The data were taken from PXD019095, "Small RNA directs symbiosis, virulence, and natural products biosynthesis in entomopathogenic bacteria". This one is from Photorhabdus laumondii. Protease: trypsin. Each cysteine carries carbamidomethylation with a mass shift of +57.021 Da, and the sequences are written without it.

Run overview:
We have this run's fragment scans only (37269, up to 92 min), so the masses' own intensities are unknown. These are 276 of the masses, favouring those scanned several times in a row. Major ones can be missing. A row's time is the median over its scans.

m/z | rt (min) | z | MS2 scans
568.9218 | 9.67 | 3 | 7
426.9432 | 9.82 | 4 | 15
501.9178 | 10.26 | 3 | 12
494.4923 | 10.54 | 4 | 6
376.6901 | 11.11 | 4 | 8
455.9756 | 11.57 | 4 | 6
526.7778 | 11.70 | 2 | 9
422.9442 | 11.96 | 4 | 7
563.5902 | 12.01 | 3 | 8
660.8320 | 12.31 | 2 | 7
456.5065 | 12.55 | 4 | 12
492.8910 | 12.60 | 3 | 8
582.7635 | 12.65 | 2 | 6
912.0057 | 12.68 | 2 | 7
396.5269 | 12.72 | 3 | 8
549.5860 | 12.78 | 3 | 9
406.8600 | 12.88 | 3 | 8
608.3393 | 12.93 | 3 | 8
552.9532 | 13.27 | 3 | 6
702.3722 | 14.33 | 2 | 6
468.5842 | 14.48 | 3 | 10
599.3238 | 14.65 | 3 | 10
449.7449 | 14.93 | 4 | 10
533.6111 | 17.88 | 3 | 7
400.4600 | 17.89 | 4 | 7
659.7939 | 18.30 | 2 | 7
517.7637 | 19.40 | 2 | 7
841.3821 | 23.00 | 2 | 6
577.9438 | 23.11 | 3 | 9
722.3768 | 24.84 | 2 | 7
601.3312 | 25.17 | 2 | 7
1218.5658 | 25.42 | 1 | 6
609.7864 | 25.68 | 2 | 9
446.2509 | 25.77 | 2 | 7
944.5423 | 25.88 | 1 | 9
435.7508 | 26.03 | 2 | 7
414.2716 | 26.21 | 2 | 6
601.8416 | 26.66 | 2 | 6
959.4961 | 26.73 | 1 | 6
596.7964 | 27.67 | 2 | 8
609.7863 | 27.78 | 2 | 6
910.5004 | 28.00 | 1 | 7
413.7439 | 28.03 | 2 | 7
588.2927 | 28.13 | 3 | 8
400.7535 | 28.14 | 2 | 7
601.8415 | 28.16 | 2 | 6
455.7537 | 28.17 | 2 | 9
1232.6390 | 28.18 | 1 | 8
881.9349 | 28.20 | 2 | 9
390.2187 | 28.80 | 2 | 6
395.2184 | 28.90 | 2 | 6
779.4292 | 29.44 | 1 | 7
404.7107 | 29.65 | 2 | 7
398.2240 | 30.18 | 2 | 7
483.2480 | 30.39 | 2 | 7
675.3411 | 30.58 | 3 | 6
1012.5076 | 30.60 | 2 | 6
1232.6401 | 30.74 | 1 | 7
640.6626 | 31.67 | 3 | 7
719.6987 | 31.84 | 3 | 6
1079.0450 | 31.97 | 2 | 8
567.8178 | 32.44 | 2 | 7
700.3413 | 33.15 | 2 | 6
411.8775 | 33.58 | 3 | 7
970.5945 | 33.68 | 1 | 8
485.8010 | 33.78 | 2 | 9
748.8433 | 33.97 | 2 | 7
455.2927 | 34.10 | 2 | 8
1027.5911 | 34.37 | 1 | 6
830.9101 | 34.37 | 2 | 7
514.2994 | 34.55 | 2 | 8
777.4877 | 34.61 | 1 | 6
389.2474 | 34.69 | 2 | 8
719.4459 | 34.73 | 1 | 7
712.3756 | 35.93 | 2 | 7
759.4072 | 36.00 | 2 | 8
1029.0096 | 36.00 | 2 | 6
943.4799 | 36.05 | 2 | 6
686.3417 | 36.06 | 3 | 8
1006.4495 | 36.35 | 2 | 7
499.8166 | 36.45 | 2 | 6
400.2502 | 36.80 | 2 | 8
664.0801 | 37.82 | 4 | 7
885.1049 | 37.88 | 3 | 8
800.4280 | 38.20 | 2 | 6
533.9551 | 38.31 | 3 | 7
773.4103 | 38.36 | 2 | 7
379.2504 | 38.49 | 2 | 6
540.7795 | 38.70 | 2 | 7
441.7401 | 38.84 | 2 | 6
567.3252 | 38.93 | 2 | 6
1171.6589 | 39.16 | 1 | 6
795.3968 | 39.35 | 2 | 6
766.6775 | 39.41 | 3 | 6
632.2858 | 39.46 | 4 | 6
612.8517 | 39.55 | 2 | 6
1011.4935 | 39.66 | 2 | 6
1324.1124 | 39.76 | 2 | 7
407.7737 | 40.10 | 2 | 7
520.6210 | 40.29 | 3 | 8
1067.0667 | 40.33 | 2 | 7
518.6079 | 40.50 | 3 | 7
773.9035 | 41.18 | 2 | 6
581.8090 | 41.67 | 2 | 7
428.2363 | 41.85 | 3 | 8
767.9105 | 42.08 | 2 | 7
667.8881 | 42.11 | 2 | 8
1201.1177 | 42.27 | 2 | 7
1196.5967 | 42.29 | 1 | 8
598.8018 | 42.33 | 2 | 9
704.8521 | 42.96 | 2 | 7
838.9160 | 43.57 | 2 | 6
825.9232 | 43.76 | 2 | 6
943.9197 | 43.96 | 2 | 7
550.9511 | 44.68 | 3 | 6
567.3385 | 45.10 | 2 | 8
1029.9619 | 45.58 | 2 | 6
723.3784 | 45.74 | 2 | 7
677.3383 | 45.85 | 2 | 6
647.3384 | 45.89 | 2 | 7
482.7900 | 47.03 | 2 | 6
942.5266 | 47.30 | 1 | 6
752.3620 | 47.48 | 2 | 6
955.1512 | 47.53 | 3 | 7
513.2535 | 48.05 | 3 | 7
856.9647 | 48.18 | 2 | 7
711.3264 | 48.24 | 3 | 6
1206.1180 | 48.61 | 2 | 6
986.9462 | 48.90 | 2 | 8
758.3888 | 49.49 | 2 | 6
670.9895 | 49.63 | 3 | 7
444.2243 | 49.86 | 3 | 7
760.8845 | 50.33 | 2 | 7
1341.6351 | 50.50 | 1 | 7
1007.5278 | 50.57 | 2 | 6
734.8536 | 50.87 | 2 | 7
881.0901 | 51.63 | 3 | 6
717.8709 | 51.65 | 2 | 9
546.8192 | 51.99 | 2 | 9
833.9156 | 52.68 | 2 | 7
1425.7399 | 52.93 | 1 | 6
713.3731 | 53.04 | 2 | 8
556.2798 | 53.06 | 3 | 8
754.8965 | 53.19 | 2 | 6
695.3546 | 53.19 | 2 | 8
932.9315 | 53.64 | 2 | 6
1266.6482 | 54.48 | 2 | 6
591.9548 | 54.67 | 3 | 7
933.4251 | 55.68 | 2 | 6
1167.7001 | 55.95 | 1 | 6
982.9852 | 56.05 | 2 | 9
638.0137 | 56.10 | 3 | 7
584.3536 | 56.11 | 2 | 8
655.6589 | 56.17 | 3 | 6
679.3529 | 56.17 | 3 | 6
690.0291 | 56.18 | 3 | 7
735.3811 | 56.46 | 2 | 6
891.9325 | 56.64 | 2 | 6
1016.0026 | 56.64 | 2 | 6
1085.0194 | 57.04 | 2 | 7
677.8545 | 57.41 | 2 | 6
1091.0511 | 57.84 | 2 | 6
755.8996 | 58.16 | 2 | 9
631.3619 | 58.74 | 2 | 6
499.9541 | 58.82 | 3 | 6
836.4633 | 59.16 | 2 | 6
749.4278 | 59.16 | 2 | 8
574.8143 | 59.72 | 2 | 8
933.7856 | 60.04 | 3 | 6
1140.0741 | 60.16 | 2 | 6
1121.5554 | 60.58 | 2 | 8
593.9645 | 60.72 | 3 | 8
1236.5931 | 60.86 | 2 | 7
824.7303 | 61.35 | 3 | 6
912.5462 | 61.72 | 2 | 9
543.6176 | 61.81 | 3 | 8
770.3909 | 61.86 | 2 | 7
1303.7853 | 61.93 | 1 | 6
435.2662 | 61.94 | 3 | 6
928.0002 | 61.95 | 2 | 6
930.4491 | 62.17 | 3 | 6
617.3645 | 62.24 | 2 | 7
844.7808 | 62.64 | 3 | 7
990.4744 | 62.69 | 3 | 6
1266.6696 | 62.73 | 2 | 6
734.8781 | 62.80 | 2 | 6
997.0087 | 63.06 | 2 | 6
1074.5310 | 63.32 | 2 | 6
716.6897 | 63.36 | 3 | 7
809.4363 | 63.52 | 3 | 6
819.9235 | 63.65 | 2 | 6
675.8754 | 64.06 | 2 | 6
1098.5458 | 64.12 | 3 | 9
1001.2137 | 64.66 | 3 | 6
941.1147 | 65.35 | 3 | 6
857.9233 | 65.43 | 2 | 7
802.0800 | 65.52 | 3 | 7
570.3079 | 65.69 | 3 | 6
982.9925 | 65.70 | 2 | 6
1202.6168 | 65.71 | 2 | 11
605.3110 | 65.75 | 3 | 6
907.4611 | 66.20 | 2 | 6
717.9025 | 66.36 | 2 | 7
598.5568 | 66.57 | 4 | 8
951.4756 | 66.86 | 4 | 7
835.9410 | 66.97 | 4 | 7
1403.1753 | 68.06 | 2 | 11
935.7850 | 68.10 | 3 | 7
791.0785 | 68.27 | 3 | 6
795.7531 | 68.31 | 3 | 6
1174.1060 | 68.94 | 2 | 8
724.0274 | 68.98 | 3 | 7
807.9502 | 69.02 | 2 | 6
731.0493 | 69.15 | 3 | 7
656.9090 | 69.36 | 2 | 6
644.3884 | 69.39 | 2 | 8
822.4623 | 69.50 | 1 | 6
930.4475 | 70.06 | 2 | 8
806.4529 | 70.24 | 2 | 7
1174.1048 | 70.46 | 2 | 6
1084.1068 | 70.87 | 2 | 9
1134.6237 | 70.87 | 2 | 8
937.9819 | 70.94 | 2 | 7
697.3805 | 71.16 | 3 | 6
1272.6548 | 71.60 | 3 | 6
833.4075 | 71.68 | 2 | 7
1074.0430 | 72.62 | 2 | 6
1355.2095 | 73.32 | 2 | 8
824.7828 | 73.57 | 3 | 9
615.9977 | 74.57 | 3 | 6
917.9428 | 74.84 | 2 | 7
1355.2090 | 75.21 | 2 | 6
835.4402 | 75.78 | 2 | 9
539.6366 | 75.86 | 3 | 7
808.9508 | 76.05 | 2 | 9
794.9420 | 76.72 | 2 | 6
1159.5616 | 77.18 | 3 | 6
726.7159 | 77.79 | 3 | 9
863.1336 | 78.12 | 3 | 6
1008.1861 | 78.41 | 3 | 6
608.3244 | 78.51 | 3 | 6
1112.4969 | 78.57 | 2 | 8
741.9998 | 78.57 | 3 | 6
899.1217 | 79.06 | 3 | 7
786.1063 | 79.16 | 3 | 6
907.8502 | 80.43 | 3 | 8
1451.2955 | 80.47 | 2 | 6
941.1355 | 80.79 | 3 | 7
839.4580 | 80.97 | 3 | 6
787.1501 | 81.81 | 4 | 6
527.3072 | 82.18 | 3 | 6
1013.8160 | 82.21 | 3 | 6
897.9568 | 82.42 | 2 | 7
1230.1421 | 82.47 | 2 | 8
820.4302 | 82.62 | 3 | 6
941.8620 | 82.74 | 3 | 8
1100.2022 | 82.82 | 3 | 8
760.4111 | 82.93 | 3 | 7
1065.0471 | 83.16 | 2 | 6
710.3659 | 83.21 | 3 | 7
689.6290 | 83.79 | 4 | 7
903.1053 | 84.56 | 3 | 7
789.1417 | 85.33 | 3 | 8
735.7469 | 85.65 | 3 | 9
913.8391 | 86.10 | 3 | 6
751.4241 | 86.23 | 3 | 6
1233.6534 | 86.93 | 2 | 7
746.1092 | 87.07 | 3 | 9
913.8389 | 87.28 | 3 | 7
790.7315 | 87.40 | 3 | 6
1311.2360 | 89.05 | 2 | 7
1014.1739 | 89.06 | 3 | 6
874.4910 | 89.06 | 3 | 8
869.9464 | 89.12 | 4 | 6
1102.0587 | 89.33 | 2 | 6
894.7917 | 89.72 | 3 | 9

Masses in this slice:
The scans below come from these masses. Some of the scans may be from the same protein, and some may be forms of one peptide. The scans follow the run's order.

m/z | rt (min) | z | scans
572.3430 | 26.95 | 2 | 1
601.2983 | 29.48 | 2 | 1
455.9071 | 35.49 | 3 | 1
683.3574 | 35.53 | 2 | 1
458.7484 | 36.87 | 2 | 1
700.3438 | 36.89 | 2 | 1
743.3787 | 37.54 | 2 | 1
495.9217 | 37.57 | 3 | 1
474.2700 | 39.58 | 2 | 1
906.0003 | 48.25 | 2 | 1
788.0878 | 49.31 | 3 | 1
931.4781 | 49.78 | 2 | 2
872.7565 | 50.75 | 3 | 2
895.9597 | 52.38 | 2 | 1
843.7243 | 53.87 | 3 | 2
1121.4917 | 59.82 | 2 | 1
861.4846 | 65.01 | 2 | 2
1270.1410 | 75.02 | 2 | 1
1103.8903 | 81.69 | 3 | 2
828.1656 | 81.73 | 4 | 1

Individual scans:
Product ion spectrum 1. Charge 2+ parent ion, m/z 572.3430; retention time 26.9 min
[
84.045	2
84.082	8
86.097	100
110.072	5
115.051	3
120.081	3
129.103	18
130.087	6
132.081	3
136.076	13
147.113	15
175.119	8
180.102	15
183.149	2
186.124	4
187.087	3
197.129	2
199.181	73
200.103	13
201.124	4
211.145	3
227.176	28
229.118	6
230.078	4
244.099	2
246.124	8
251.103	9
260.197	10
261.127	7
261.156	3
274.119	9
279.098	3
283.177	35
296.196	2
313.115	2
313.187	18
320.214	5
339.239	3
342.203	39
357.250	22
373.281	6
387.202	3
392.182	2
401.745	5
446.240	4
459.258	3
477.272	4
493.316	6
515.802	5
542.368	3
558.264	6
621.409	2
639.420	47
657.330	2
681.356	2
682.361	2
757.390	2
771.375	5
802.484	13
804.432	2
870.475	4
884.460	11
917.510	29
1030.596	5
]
Proposed sequence: LLDYPGKPLK
Posterior probability: 0.99
Close rivals: nothing close
From: Sulfite reductase [NADPH] hemoprotein beta-component (cysI, Q7N8L5)
Ions assigned:
84.082 Imm-K-NH3
86.097 Imm-L/I
129.103 y1-H2O
130.087 y1-NH3
136.076 Imm-Y
147.113 y1
183.149 internal PL-CO
186.124 internal GK
199.181 a2
201.124 internal LD-CO
211.145 internal PL
227.176 b2
229.118 internal LD
251.103 internal DY-CO
260.197 y2
261.127 internal YP
279.098 internal DY
283.177 internal PGK
320.214 y6++
339.239 y3-H2O
342.203 b3
357.250 y3
392.182 internal LDY
401.745 y7++
446.240 internal YPGK
459.258 y8++
493.316 internal PGKPL
515.802 y9++
542.368 y5
639.420 y6
802.484 y7
917.510 y8
1030.596 y9

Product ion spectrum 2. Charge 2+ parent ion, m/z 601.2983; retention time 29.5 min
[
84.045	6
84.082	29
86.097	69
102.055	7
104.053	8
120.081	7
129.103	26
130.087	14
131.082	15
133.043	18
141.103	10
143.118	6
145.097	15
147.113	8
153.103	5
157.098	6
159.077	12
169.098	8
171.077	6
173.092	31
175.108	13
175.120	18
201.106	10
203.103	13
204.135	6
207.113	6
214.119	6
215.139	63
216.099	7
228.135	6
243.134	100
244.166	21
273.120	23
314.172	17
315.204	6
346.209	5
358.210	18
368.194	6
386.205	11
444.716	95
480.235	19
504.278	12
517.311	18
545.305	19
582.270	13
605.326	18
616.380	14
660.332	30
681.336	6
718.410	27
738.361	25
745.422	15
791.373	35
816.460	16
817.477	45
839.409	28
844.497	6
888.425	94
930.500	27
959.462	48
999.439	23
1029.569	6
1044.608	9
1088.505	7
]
Proposed sequence: LEAPMDEQLR
Posterior probability: 0.99
Close rivals: nothing close
From: Pseudouridine synthase (rluC, A0A6L9JIZ1)
Ions assigned:
84.045 Imm-E-H2O
86.097 Imm-L/I
102.055 Imm-E
104.053 Imm-M
141.103 internal AP-CO
169.098 internal AP
175.120 y1
215.139 a2
243.134 b2
314.172 b3
444.716 y7++
480.235 y8++
545.305 y4
660.332 y5
791.373 y6
888.425 y7
959.462 y8
1088.505 y9
Apparently also in the isolation window: TTCTGVEMFR [z=2] - b2 203.103, y4 582.270, y5 681.336, y6 738.361, y7 839.409, y8 999.439

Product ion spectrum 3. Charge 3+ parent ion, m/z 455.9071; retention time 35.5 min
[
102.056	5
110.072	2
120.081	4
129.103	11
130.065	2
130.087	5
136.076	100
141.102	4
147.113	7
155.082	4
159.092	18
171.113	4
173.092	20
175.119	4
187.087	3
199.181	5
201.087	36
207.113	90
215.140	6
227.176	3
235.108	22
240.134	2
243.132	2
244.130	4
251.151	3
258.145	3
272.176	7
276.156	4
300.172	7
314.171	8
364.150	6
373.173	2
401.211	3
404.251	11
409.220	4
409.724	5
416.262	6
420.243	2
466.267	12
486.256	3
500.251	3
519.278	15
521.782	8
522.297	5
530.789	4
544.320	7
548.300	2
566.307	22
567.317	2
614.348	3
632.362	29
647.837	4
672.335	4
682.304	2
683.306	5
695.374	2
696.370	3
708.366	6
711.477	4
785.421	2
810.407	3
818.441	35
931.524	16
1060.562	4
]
Proposed sequence: AYAELWLDKEK
Posterior probability: 0.99
Close rivals: nothing close
From: Sulfite reductase [NADPH] hemoprotein beta-component (cysI, Q7N8L5)
Ions assigned:
102.056 Imm-E
129.103 y1-H2O
130.087 y1-NH3
136.076 Imm-Y
147.113 y1
159.092 Imm-W
173.092 internal AE-CO
201.087 internal AE
207.113 a2
215.140 internal EL-CO
235.108 b2
243.132 internal EL
244.130 internal DK
258.145 y2-H2O
272.176 internal LW-CO
276.156 y2
300.172 internal LW
314.171 internal AEL
364.150 internal YAE
373.173 internal DKE
401.211 y6-NH3++
404.251 y3
409.724 y6++
466.267 y7++
486.256 internal LDKE
500.251 internal AELW
519.278 y4
521.782 y8-H2O++
530.789 y8++
566.307 y9++
614.348 y5-H2O
632.362 y5
647.837 y10++
818.441 y6
931.524 y7
1060.562 y8

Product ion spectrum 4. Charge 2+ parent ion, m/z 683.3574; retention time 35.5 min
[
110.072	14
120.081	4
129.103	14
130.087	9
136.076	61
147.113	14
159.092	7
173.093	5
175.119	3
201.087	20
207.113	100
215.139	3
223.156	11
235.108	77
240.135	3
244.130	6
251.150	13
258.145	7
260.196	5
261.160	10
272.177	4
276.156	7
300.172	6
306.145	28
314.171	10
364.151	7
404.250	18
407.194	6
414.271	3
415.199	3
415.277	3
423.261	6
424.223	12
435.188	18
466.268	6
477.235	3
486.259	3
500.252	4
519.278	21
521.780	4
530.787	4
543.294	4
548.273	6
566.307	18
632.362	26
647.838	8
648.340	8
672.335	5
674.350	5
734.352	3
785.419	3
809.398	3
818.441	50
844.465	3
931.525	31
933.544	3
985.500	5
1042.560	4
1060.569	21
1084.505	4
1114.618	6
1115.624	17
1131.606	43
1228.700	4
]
The same neutral mass as scan 3, in a different charge state and at about the same time. Recurring here: that scan's y5, y6, y7, y7++, y8, y8++, y9++ and y10++.
Proposed sequence: AYAELWLDKEK
Posterior probability: 0.99
Close rivals: nothing close
From: Sulfite reductase [NADPH] hemoprotein beta-component (cysI, Q7N8L5)
Ions assigned:
129.103 y1-H2O
130.087 y1-NH3
136.076 Imm-Y
147.113 y1
159.092 Imm-W
173.093 internal AE-CO
201.087 internal AE
207.113 a2
235.108 b2
244.130 internal DK
258.145 y2-H2O
272.177 internal LW-CO
276.156 y2
300.172 internal LW
306.145 b3
314.171 internal AEL
364.151 internal YAE
404.250 y3
407.194 a4
415.199 internal WLD
435.188 b4
466.268 y7++
477.235 internal YAEL
486.259 internal LDKE
500.252 internal AELW
519.278 y4
521.780 y8-H2O++
530.787 y8++
543.294 internal WLDK
548.273 b5
566.307 y9++
632.362 y5
647.838 y10++
648.340 y10++ iso1
674.350 precursor-H2O++
734.352 b6
818.441 y6
931.525 y7
1042.560 y8-H2O
1060.569 y8
1131.606 y9

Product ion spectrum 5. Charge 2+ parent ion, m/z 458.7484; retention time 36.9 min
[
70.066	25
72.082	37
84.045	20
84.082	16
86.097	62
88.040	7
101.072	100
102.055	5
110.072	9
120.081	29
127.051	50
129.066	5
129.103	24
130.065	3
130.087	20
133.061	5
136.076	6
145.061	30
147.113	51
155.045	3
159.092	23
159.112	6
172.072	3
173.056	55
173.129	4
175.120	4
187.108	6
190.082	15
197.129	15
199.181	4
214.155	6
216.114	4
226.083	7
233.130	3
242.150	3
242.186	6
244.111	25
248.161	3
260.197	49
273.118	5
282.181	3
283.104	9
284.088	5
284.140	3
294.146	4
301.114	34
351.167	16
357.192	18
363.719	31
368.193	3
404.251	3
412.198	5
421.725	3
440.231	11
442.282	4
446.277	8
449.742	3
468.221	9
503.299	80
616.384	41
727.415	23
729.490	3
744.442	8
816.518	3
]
Proposed sequence: GDQIGWLK
Posterior probability: 0.99
Close rivals: nothing close
From: Sulfite reductase [NADPH] hemoprotein beta-component (cysI, Q7N8L5)
Ions assigned:
84.045 Imm-Q-NH3
84.082 Imm-K-NH3
86.097 Imm-L/I
88.040 Imm-D
101.072 Imm-Q
129.103 y1-H2O
130.087 y1-NH3
145.061 a2
147.113 y1
155.045 b2-H2O
159.092 Imm-W
173.056 b2
214.155 internal QI-CO
216.114 internal GW-CO
242.150 internal QI
242.186 y2-H2O
244.111 internal GW
260.197 y2
273.118 a3
283.104 b3-H2O
284.088 b3-NH3
301.114 b3
357.192 internal IGW
421.725 y7-NH3++
446.277 y3
449.742 precursor-H2O++
503.299 y4
616.384 y5
727.415 y6-NH3
744.442 y6

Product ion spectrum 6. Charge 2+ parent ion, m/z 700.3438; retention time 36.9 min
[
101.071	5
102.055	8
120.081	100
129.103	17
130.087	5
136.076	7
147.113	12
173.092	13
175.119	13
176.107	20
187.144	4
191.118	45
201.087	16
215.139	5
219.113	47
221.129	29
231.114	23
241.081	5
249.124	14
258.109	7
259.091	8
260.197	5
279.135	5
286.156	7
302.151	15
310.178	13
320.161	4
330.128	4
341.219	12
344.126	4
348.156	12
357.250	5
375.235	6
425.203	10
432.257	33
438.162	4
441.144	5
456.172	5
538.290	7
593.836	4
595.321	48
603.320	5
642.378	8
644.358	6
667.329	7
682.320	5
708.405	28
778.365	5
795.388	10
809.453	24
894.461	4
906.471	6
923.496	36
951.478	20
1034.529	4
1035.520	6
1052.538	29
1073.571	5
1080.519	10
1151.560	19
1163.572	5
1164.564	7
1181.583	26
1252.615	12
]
Proposed sequence: FAEENTLYGSIR
Posterior probability: 0.99
Close rivals: nothing close
From: Sulfite reductase [NADPH] hemoprotein beta-component (cysI, Q7N8L5)
Ions assigned:
102.055 Imm-E
120.081 Imm-F
136.076 Imm-Y
173.092 internal AE-CO
175.119 y1
187.144 internal TL-CO
191.118 a2
201.087 internal AE
215.139 internal TL
219.113 b2
241.081 internal EE-H2O
259.091 internal EE
320.161 a3
330.128 internal AEE
348.156 b3
375.235 y3
432.257 y4
595.321 y5
708.405 y6
809.453 y7
906.471 y8-NH3
923.496 y8
1034.529 y9-H2O
1035.520 y9-NH3
1052.538 y9
1163.572 y10-H2O
1164.564 y10-NH3
1181.583 y10
1252.615 y11

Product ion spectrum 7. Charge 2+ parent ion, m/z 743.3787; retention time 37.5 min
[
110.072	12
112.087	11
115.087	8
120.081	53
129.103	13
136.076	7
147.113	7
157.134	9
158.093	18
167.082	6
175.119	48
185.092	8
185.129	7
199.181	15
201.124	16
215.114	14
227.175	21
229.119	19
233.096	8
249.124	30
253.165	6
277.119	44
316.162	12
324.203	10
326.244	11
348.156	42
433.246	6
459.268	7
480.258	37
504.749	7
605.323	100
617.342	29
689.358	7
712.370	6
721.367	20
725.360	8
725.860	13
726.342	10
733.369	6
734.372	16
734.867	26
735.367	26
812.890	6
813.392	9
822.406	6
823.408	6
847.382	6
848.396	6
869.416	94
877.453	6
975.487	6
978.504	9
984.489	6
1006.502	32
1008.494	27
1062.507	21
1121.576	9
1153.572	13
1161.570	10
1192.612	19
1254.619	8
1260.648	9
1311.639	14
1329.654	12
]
Proposed sequence: FEAIRPYEFTGR
Posterior probability: 0.99
Close rivals: nothing close
From: Sulfite reductase [NADPH] hemoprotein beta-component (cysI, Q7N8L5)
Ions assigned:
112.087 Imm-R-NH3
120.081 Imm-F
136.076 Imm-Y
157.134 internal AI-CO
158.093 y1-NH3
175.119 y1
185.129 internal AI
215.114 y2-NH3
249.124 a2
277.119 b2
316.162 y3-NH3
348.156 b3
480.258 y4
504.749 y8-NH3++
605.323 y10++
617.342 b5
734.372 precursor-H2O++
734.867 precursor-NH3++
735.367 precursor-NH3++ iso1
869.416 y7
877.453 b7
978.504 a8
1006.502 b8
1008.494 y8-NH3
1121.576 y9-NH3
1153.572 b9
1192.612 y10-NH3
1254.619 b10
1311.639 b11

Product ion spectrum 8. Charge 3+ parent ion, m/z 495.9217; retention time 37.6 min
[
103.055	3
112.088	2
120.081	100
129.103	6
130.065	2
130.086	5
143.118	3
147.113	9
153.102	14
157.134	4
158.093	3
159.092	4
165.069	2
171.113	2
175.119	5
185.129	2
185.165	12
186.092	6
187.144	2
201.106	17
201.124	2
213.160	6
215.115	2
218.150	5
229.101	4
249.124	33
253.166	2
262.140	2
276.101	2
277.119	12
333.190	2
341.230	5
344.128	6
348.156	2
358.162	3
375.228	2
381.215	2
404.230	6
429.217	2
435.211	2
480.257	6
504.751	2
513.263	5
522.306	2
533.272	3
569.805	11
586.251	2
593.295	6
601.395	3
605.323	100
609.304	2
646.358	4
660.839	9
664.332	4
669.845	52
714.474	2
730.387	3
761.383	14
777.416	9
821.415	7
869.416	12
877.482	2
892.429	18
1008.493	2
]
The same neutral mass as scan 7, in a different charge state and at about the same time. Recurring here: that scan's b2, b3, y1, y4, y7 and y10++.
Proposed sequence: FEAIRPYEFTGR
Posterior probability: 0.99
Close rivals: nothing close
From: Sulfite reductase [NADPH] hemoprotein beta-component (cysI, Q7N8L5)
Ions assigned:
112.088 Imm-R-NH3
120.081 Imm-F
157.134 internal AI-CO
158.093 y1-NH3
175.119 y1
185.129 internal AI
215.115 y2-NH3
249.124 a2
277.119 b2
333.190 y3
341.230 internal AIR
348.156 b3
435.211 y7++
480.257 y4
504.751 y8-NH3++
513.263 y8++
569.805 y9++
605.323 y10++
609.304 y5
660.839 y11-H2O++
669.845 y11++
869.416 y7
1008.493 y8-NH3

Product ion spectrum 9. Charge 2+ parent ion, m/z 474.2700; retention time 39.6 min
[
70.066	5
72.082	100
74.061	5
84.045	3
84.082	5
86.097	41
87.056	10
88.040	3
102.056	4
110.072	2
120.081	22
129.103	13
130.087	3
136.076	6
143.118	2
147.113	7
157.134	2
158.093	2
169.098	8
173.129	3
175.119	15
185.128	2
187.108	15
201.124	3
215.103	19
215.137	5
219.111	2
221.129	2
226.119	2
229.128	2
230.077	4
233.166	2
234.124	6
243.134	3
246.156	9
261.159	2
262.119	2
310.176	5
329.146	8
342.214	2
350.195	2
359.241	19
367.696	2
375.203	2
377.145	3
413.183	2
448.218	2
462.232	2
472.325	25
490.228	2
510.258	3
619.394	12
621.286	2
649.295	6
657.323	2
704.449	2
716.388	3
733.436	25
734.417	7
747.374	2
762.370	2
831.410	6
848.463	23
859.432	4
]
Proposed sequence: VDNFLLAR
Posterior probability: 0.99
Close rivals: nothing close
From: Pseudouridine synthase (rluC, A0A6L9JIZ1)
Ions assigned:
72.082 Imm-V
86.097 Imm-L/I
87.056 Imm-N
88.040 Imm-D
120.081 Imm-F
157.134 internal LA-CO
158.093 y1-NH3
175.119 y1
185.128 internal LA
187.108 a2
215.103 b2
229.128 y2-NH3
230.077 internal DN
233.166 internal FL-CO
234.124 internal NF-CO
246.156 y2
261.159 internal FL
262.119 internal NF
329.146 b3
342.214 y3-NH3
359.241 y3
375.203 internal NFL
377.145 internal DNF
472.325 y4
490.228 internal DNFL
619.394 y5
733.436 y6
848.463 y7
Apparently also in the isolation window: TFRDELFAEYK [z=3] - y1 147.113, y2 310.176, y4 510.258, b5 649.295, y5 657.323, b6 762.370

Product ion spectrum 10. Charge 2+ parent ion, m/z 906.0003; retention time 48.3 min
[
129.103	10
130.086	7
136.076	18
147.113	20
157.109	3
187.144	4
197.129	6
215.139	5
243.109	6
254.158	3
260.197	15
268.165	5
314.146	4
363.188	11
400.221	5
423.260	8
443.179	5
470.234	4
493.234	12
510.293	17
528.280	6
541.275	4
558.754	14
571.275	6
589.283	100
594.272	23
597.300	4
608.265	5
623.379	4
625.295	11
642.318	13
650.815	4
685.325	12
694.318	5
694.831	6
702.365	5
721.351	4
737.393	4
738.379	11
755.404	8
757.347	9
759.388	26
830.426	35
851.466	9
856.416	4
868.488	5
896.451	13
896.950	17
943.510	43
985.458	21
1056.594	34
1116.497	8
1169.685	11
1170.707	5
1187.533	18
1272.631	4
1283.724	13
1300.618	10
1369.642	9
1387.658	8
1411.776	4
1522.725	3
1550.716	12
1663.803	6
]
Proposed sequence: LTANQNLIIAGIPESEK
Posterior probability: 0.99
Close rivals: nothing close
From: Sulfite reductase [NADPH] hemoprotein beta-component (cysI, Q7N8L5)
Ions assigned:
129.103 y1-H2O
130.086 y1-NH3
147.113 y1
187.144 a2
197.129 b2-H2O
215.139 b2
243.109 internal NQ
268.165 b3-H2O
314.146 internal ANQ
363.188 y3
400.221 b4
443.179 internal PESE
470.234 internal NQNL
528.280 b5
571.275 y5-H2O
589.283 y5
625.295 b6-NH3
642.318 b6
702.365 y6
737.393 b7-H2O
738.379 b7-NH3
755.404 b7
759.388 y7
830.426 y8
851.466 b8-NH3
868.488 b8
943.510 y9
1056.594 y10
1169.685 y11
1170.707 y11 iso1
1283.724 y12
1411.776 y13
Apparently also in the isolation window: RPVSSDDVEMAISYIK [z=2] - b2 254.158, y2 260.197, y3 423.260, y4 510.293, y5 623.379, b7 757.347, b8 856.416, b9 985.458, b10 1116.497, b11 1187.533, b12 1300.618, b13 1387.658, b14 1550.716, b15 1663.803

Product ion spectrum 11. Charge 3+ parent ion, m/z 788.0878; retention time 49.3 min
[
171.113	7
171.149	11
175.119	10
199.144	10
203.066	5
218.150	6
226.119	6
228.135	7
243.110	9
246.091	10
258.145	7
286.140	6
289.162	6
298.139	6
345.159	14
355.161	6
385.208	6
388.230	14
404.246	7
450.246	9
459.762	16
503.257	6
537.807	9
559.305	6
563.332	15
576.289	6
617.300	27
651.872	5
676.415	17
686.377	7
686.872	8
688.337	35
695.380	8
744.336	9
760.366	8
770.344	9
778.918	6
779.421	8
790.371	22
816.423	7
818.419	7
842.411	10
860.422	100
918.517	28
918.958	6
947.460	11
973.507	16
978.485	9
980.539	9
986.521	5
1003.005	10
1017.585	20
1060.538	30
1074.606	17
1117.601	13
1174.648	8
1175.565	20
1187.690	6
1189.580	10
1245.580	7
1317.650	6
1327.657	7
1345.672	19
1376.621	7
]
Proposed sequence: LAHQLLNQVGLDSLATANDVNR
Posterior probability: 0.99
Close rivals: nothing close
From: Sulfite reductase [NADPH] hemoprotein beta-component (cysI, Q7N8L5)
Ions assigned:
171.113 internal GL
175.119 y1
203.066 internal DS
228.135 internal LN
243.110 internal NQ
286.140 internal GLD
289.162 y2
385.208 internal VGLD
388.230 y3
450.246 b4
459.762 b8++
503.257 y4
537.807 b10++
563.332 b5
617.300 y5
676.415 b6
686.377 b13-H2O++
686.872 b13-NH3++
688.337 y6
695.380 b13++
842.411 y8-H2O
860.422 y8
918.517 b8
973.507 y9
1017.585 b9
1060.538 y10
1074.606 b10
1175.565 y11
1187.690 b11
1327.657 y13-H2O
1345.672 y13

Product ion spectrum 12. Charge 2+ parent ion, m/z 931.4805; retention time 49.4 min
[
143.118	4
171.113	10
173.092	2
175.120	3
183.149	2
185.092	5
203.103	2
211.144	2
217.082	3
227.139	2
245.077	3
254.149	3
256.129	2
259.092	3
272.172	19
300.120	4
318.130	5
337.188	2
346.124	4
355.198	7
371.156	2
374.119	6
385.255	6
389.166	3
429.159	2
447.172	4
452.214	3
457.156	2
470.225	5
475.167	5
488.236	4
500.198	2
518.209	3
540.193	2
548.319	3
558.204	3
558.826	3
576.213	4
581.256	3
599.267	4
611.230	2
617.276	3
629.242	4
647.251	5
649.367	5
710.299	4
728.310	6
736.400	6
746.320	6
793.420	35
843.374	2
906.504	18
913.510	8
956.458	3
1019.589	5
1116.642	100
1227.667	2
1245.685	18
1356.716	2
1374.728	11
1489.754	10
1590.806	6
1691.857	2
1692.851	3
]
Proposed sequence: VATTDEEPILGSTYLPR
Posterior probability: 0.99
Close rivals: nothing close
From: Sulfite reductase [NADPH] hemoprotein beta-component (cysI, Q7N8L5)
Ions assigned:
143.118 a2
171.113 b2
173.092 internal AT
175.120 y1
183.149 internal PI-CO
185.092 internal TT-H2O
203.103 internal TT
211.144 internal PI
217.082 internal TD
245.077 internal DE
254.149 b3-H2O
259.092 internal EE
272.172 y2
300.120 internal TTD-H2O
318.130 internal TTD
346.124 internal TDE
355.198 b4-H2O
374.119 internal DEE
385.255 y3
389.166 internal ATTD
447.172 internal TTDE
470.225 b5-H2O
475.167 internal TDEE
488.236 b5
548.319 y4
558.826 y10++
599.267 b6-H2O
617.276 b6
649.367 y5
728.310 b7-H2O
736.400 y6
746.320 b7
793.420 y7
843.374 b8
906.504 y8
956.458 b9
1019.589 y9
1116.642 y10
1227.667 y11-H2O
1245.685 y11
1356.716 y12-H2O
1374.728 y12
1489.754 y13
1691.857 y15
1692.851 y15 iso1

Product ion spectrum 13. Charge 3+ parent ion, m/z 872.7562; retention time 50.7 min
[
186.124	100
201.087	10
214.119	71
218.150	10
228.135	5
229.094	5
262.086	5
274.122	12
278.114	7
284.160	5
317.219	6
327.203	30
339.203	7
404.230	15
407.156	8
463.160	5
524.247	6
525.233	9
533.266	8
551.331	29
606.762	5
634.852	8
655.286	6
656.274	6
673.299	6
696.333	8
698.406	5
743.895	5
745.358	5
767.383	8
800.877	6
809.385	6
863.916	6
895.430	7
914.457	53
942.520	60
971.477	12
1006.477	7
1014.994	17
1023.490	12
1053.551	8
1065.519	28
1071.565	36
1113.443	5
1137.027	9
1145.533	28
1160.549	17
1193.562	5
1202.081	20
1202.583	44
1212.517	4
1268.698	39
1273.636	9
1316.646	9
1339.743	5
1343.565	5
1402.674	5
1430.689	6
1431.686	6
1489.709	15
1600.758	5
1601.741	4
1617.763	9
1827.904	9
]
Proposed sequence: NVLCTSNPIQSELHQQAYEWAK
Posterior probability: 0.99
Close rivals: nothing close
From: Sulfite reductase [NADPH] hemoprotein beta-component (cysI, Q7N8L5)
Ions assigned:
186.124 a2
214.119 b2
218.150 y2
262.086 internal CT
274.122 internal LC
327.203 b3
339.203 internal PIQ
404.230 y3
463.160 internal CTSN
696.333 y5
745.358 y12++
800.877 y13-NH3++
809.385 y13++
895.430 y7
914.457 y15++
971.477 y16++
1014.994 y17++
1023.490 y8
1065.519 y18++
1137.027 y19-NH3++
1145.533 y19++
1160.549 y9
1193.562 y20-NH3++
1202.081 y20++
1202.583 y20++ iso1
1273.636 y10
1402.674 y11
1489.709 y12
1617.763 y13
1827.904 y15

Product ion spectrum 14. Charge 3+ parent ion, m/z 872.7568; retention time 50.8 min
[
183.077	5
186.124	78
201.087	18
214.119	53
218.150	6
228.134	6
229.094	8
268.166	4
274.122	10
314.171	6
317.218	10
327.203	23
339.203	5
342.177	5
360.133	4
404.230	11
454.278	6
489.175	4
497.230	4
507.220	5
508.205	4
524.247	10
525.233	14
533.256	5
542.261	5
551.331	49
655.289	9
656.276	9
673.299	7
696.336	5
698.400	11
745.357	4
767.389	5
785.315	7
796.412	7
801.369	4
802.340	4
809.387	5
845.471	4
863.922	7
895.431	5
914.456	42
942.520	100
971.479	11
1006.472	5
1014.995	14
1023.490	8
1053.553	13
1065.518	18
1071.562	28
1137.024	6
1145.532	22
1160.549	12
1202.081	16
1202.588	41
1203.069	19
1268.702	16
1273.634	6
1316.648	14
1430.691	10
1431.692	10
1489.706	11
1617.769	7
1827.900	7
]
The same precursor as scan 13 and at about the same time. Recurring here: scan 13's y13++, y15, y15++, y16++, y17++, y18++, y19++ and y20++.
Proposed sequence: NVLCTSNPIQSELHQQAYEWAK
Posterior probability: 0.99
Close rivals: nothing close
From: Sulfite reductase [NADPH] hemoprotein beta-component (cysI, Q7N8L5)
Ions assigned:
186.124 a2
214.119 b2
218.150 y2
274.122 internal LC
327.203 b3
339.203 internal PIQ
404.230 y3
696.336 y5
745.357 y12++
809.387 y13++
895.431 y7
914.456 y15++
971.479 y16++
1006.472 y8-NH3
1014.995 y17++
1023.490 y8
1065.518 y18++
1137.024 y19-NH3++
1145.532 y19++
1160.549 y9
1202.081 y20++
1202.588 y20++ iso1
1203.069 y20++ iso2
1273.634 y10
1489.706 y12
1617.769 y13
1827.900 y15

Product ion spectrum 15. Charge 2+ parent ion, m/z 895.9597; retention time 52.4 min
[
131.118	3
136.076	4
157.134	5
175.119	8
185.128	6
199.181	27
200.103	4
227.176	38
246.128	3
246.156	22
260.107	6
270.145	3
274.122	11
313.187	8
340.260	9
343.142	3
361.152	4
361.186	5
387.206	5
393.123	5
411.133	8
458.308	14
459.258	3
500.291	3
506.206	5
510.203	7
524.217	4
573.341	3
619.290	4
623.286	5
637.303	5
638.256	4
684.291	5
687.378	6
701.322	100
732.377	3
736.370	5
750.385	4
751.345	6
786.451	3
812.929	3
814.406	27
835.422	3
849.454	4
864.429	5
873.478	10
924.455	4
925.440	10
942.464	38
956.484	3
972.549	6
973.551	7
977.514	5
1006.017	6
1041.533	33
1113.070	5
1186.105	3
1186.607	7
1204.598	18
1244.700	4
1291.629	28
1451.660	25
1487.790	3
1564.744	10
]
Proposed sequence: LIICSYVQIPNEDAR
Posterior probability: 0.99
Close rivals: nothing close
From: Aspartate 1-decarboxylase (panD, Q7N871)
Ions assigned:
136.076 Imm-Y
175.119 y1
199.181 a2
227.176 b2
246.128 internal IC-CO
246.156 y2
274.122 internal IC
340.260 b3
343.142 internal ICS-H2O
361.152 internal ICS
361.186 y3
387.206 internal IIC
393.123 internal CSY-H2O
411.133 internal CSY
500.291 b4
510.203 internal CSYV
524.217 internal ICSY
684.291 y6-NH3
701.322 y6
732.377 b6-H2O
750.385 b6
814.406 y7
849.454 b7
924.455 y8-H2O
925.440 y8-NH3
942.464 y8
977.514 b8
1041.533 y9
1204.598 y10
1291.629 y11
1451.660 y12
1564.744 y13
Apparently also in the isolation window: IAQFNVVSEAHNEGTIVSVNDGIIR [z=3] - b2 185.128, b3 313.187, y4 458.308, y5 573.341, y6 687.378, y7 786.451, y8 873.478, y9 972.549

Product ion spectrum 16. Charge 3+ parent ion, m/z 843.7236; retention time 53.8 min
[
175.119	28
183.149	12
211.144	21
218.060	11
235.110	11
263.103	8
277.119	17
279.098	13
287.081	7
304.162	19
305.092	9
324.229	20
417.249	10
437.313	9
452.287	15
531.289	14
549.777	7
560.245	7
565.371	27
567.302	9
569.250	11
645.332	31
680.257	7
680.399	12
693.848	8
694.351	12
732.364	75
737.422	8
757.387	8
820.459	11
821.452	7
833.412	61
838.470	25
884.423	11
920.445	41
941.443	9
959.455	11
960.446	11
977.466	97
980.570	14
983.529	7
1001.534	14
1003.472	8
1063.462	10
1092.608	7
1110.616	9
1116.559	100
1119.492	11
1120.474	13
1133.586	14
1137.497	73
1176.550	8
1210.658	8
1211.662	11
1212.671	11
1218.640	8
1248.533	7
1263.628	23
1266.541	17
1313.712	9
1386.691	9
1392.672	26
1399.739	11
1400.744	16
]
Proposed sequence: unassigned

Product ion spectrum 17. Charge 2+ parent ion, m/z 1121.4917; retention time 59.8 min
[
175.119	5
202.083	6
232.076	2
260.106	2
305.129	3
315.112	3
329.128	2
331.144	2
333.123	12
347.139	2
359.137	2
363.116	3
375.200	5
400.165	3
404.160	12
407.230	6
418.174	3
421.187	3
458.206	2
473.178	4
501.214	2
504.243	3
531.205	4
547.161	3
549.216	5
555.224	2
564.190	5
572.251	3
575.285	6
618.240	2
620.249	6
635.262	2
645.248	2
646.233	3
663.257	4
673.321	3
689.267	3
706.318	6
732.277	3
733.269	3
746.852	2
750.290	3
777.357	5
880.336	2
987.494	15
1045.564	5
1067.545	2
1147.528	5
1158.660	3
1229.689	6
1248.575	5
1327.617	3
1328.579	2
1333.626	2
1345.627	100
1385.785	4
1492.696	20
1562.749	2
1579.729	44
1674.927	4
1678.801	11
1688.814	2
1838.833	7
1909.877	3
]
Proposed sequence: NSMACVSFPTCPLAMAEAER
Posterior probability: 0.99
Close rivals: nothing close
From: Sulfite reductase [NADPH] hemoprotein beta-component (cysI, Q7N8L5)
Ions assigned:
175.119 y1
202.083 b2
232.076 internal AC
260.106 internal CV
305.129 a3
315.112 b3-H2O
329.128 internal CVS-H2O
331.144 internal ACV
333.123 b3
347.139 internal CVS
359.137 internal PTC
363.116 internal MAC
375.200 y3
404.160 b4
418.174 internal ACVS
504.243 y4
547.161 b5-NH3
564.190 b5
575.285 y5
635.262 a6
645.248 b6-H2O
646.233 b6-NH3
663.257 b6
673.321 y12++
706.318 y6
732.277 b7-H2O
733.269 b7-NH3
746.852 y13++
750.290 b7
777.357 y7
880.336 b8-NH3
987.494 y9
1147.528 y10
1248.575 y11
1327.617 y12-H2O
1345.627 y12
1492.696 y13
1579.729 y14
1678.801 y15
1838.833 y16
1909.877 y17
Apparently also in the isolation window: GGTFSEDYGVAISGSPLSGLTAR [z=2] - y11 1045.564, y12 1158.660, y13 1229.689, y15 1385.785

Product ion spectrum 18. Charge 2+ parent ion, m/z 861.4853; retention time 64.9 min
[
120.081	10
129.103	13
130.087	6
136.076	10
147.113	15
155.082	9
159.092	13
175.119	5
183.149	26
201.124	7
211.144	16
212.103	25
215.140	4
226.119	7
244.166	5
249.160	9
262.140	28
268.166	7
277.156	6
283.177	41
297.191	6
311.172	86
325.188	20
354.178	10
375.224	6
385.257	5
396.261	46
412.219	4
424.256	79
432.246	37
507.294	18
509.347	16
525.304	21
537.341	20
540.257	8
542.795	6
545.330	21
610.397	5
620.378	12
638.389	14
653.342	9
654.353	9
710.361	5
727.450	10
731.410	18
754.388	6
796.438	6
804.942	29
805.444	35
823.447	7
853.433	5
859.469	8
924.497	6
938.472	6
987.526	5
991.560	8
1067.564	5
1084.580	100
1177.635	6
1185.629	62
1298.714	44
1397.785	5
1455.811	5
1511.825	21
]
Proposed sequence: LPGGVITPQQWLGIDK
Posterior probability: 0.99
Close rivals: nothing close
From: Sulfite reductase [NADPH] hemoprotein beta-component (cysI, Q7N8L5)
Ions assigned:
129.103 y1-H2O
130.087 y1-NH3
147.113 y1
155.082 internal PG
159.092 Imm-W
183.149 a2
211.144 b2
212.103 internal PGG
215.140 internal IT
226.119 internal PQ
262.140 y2
268.166 b3
297.191 a4
311.172 internal PGGV
325.188 b4
354.178 internal PQQ
375.224 y3
396.261 a5
424.256 b5
432.246 y4
509.347 a6
525.304 internal PGGVIT
537.341 b6
540.257 internal PQQW
542.795 y9++
545.330 y5
610.397 a7
620.378 b7-H2O
638.389 b7
653.342 internal PQQWL
710.361 internal PQQWLG
731.410 y6
804.942 y15++
805.444 y15++ iso1
859.469 y7
987.526 y8
991.560 b10
1067.564 y9-NH3
1084.580 y9
1177.635 b11
1185.629 y10
1298.714 y11
1397.785 y12
1511.825 y14

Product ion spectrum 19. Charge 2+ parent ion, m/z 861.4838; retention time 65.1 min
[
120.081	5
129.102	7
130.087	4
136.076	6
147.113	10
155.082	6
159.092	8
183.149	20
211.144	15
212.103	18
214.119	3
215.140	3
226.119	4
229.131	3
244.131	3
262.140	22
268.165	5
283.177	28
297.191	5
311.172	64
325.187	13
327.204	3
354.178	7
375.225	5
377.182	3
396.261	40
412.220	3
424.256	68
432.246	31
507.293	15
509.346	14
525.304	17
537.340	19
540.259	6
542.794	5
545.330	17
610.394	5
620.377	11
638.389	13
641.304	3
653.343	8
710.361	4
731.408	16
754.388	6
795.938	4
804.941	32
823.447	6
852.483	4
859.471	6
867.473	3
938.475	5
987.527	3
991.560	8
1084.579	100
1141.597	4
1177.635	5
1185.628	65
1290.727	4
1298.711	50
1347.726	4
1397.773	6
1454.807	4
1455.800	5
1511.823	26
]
Same precursor as scan 18 and at about the same time. Recurring here: scan 18's y8, y9, y9++, y10, y11, y12, y14 and y15++.
Proposed sequence: LPGGVITPQQWLGIDK
Posterior probability: 0.99
Close rivals: nothing close
From: Sulfite reductase [NADPH] hemoprotein beta-component (cysI, Q7N8L5)
Ions assigned:
129.102 y1-H2O
130.087 y1-NH3
147.113 y1
155.082 internal PG
159.092 Imm-W
183.149 a2
211.144 b2
212.103 internal PGG
214.119 internal GGV
215.140 internal IT
226.119 internal PQ
244.131 y2-H2O
262.140 y2
268.165 b3
297.191 a4
311.172 internal PGGV
325.187 b4
327.204 internal GGVI
354.178 internal PQQ
375.225 y3
396.261 a5
424.256 b5
432.246 y4
509.346 a6
525.304 internal PGGVIT
537.340 b6
540.259 internal PQQW
542.794 y9++
545.330 y5
610.394 a7
620.377 b7-H2O
638.389 b7
653.343 internal PQQWL
710.361 internal PQQWLG
731.408 y6
795.938 y15-H2O++
804.941 y15++
852.483 precursor-H2O++
859.471 y7
987.527 y8
991.560 b10
1084.579 y9
1177.635 b11
1185.628 y10
1290.727 b12
1298.711 y11
1397.773 y12
1454.807 y13
1455.800 y13 iso1
1511.823 y14

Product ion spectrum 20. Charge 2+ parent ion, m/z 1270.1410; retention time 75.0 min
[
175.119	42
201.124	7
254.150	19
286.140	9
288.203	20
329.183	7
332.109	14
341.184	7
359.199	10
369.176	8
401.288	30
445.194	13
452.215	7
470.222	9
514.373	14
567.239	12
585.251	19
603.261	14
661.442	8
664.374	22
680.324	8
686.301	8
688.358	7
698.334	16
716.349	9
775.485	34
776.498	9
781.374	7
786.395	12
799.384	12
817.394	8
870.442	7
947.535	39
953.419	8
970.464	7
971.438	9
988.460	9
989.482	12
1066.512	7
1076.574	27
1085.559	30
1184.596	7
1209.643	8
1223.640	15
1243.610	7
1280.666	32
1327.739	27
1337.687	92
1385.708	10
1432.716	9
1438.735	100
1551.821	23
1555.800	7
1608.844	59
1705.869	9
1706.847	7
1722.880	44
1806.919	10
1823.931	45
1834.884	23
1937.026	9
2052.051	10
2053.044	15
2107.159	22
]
Proposed sequence: GTISEDLTNGLTGGFEGDNFLLIR
Posterior probability: 0.99
Close rivals: nothing close
From: Sulfite reductase [NADPH] hemoprotein beta-component (cysI, Q7N8L5)
Ions assigned:
175.119 y1
201.124 internal IS
254.150 b3-H2O
288.203 y2
329.183 internal LTN
332.109 internal SED
341.184 b4-H2O
401.288 y3
445.194 internal ISED
470.222 b5-H2O
514.373 y4
585.251 b6-H2O
603.261 b6
661.442 y5
688.358 a7
698.334 b7-H2O
716.349 b7
775.485 y6
776.498 y6 iso1
799.384 b8-H2O
817.394 b8
947.535 y8
971.438 b10-NH3
988.460 b10
1076.574 y9
1223.640 y10
1280.666 y11
1337.687 y12
1438.735 y13
1551.821 y14
1608.844 y15
1705.869 y16-NH3
1706.847 y16-NH3 iso1
1722.880 y16
1806.919 y17-NH3
1823.931 y17
1937.026 y18
2052.051 y19
2053.044 y19 iso1

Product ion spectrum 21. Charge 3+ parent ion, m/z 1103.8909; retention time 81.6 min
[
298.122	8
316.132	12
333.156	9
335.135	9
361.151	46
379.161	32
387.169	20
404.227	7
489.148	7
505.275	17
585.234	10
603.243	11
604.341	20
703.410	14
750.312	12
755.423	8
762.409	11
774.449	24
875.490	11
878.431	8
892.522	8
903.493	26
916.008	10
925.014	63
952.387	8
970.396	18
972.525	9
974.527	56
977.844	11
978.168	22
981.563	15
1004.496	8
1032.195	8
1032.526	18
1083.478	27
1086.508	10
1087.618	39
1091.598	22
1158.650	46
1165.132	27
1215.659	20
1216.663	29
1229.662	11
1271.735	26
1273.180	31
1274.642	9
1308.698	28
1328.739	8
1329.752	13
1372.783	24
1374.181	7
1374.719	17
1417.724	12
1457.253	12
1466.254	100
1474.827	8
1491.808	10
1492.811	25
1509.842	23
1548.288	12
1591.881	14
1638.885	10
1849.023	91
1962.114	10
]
Proposed sequence: NTYPSMASEFGYIPLEHTLAIAEAVVTTQR
Posterior probability: 0.99
Close rivals: nothing close
From: Sulfite reductase [NADPH] hemoprotein beta-component (cysI, Q7N8L5)
Ions assigned:
298.122 internal PSM-H2O
316.132 internal PSM
361.151 b3-H2O
379.161 b3
387.169 internal PSMA
404.227 y3
505.275 y4
603.243 internal PSMASE
604.341 y5
703.410 y6
755.423 y14++
774.449 y7
903.493 y8
916.008 y17-H2O++
925.014 y17++
974.527 y9
977.844 y27+++
978.168 y27+++ iso1
981.563 y18++
1032.195 y28+++
1032.526 y28+++ iso1
1087.618 y10
1091.598 y20++
1158.650 y11
1165.132 y21++
1229.662 y22++
1271.735 y12
1273.180 y23++
1308.698 y24++
1372.783 y13
1417.724 y26++
1457.253 y27-H2O++
1466.254 y27++
1492.811 y14-NH3
1509.842 y14
1638.885 y15
1849.023 y17
1962.114 y18

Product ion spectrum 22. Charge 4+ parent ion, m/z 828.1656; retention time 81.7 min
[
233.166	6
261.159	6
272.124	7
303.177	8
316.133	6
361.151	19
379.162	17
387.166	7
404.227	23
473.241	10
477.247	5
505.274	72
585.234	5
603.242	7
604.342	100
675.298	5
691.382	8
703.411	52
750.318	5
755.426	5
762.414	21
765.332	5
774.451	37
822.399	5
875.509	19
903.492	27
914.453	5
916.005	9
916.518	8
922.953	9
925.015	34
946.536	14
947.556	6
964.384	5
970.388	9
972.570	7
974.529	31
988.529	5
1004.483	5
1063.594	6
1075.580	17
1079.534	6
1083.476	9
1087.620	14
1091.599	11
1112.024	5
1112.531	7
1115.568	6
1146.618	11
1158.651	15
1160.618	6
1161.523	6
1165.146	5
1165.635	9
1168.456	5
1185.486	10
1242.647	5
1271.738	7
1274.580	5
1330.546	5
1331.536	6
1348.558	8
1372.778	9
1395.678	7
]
The same neutral mass as scan 21, in a different charge state and at about the same time. Shared peaks include that scan's y10, y11, y12, y13, y14++, y17++, y20++ and y21++.
Proposed sequence: NTYPSMASEFGYIPLEHTLAIAEAVVTTQR
Posterior probability: 0.99
Close rivals: nothing close
From: Sulfite reductase [NADPH] hemoprotein beta-component (cysI, Q7N8L5)
Ions assigned:
272.124 internal AEA
303.177 y2
316.133 internal PSM
361.151 b3-H2O
379.162 b3
387.166 internal PSMA
404.227 y3
477.247 internal PLEH
505.274 y4
603.242 internal PSMASE
604.342 y5
691.382 internal PLEHTL
703.411 y6
755.426 y14++
765.332 b7
774.451 y7
903.492 y8
916.005 y17-H2O++
916.518 y17-H2O++ iso1
925.015 y17++
964.384 b9-NH3
974.529 y9
1087.620 y10
1091.599 y20++
1112.024 b20++
1112.531 b20++ iso1
1158.651 y11
1165.146 y21++
1165.635 y21++ iso1
1168.456 b11-NH3
1185.486 b11
1271.738 y12
1330.546 b12-H2O
1331.536 b12-NH3
1348.558 b12
1372.778 y13

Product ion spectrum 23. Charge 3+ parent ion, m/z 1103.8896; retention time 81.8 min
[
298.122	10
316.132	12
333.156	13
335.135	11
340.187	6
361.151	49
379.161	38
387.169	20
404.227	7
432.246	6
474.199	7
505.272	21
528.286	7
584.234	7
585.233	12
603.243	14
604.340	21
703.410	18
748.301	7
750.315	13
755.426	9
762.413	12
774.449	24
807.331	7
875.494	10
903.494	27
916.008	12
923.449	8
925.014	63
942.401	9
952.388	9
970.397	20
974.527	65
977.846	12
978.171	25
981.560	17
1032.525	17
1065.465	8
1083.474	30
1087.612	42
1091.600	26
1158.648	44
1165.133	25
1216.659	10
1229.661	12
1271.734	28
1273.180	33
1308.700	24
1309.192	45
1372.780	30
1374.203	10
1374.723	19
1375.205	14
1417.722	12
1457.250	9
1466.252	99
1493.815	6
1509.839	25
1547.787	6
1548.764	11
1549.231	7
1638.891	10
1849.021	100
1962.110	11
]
The same precursor as scan 21 and at about the same time. Shared peaks include that scan's y20++, y21++, y22++, y23++, y24++, y26++, y27++ and y27+++.
Proposed sequence: NTYPSMASEFGYIPLEHTLAIAEAVVTTQR
Posterior probability: 0.99
Close rivals: nothing close
From: Sulfite reductase [NADPH] hemoprotein beta-component (cysI, Q7N8L5)
Ions assigned:
298.122 internal PSM-H2O
316.132 internal PSM
340.187 internal PLE
361.151 b3-H2O
379.161 b3
387.169 internal PSMA
404.227 y3
474.199 internal PSMAS
505.272 y4
603.243 internal PSMASE
604.340 y5
703.410 y6
748.301 b7-NH3
755.426 y14++
774.449 y7
903.494 y8
916.008 y17-H2O++
925.014 y17++
974.527 y9
977.846 y27+++
978.171 y27+++ iso1
981.560 y18++
1087.612 y10
1091.600 y20++
1158.648 y11
1165.133 y21++
1229.661 y22++
1271.734 y12
1273.180 y23++
1308.700 y24++
1309.192 y24++ iso1
1372.780 y13
1374.203 y25++
1374.723 y25++ iso1
1375.205 y25++ iso2
1417.722 y26++
1457.250 y27-H2O++
1466.252 y27++
1509.839 y14
1547.787 y28++
1638.891 y15
1849.021 y17
1962.110 y18

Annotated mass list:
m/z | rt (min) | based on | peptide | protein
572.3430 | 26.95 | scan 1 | LLDYPGKPLK | cysI
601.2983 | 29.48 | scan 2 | LEAPMDEQLR | rluC
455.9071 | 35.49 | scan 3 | AYAELWLDKEK | cysI
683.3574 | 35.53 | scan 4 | AYAELWLDKEK | cysI
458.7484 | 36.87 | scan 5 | GDQIGWLK | cysI
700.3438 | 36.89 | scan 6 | FAEENTLYGSIR | cysI
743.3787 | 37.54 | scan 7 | FEAIRPYEFTGR | cysI
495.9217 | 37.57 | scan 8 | FEAIRPYEFTGR | cysI
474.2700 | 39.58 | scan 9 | VDNFLLAR | rluC
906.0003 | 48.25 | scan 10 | LTANQNLIIAGIPESEK | cysI
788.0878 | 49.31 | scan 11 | LAHQLLNQVGLDSLATANDVNR | cysI
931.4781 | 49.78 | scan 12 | VATTDEEPILGSTYLPR | cysI
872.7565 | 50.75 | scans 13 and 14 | NVLCTSNPIQSELHQQAYEWAK | cysI
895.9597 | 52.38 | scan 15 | LIICSYVQIPNEDAR | panD
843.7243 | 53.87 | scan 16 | no label | -
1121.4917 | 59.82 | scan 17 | NSMACVSFPTCPLAMAEAER | cysI
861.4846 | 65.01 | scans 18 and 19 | LPGGVITPQQWLGIDK | cysI
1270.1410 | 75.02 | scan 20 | GTISEDLTNGLTGGFEGDNFLLIR | cysI
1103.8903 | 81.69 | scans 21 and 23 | NTYPSMASEFGYIPLEHTLAIAEAVVTTQR | cysI
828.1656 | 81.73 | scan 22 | NTYPSMASEFGYIPLEHTLAIAEAVVTTQR | cysI

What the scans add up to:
- Scans 1, 3, 4, 5, 6, 7, 8, 10, 11, 12, 13, 14, 17, 18, 19, 20, 21, 22 and 23: 13 peptides of Sulfite reductase [NADPH] hemoprotein beta-component (cysI, Q7N8L5). These scans cover residues 30-53, 86-113, 132-175, 187-214, 265-294, 331-350, 367-376, 392-408 and 431-450 of its 576 residues.
- Scans 2 and 9: 2 peptides of Pseudouridine synthase (rluC, A0A6L9JIZ1). These scans cover residues 22-29 and 298-307 of its 319 residues.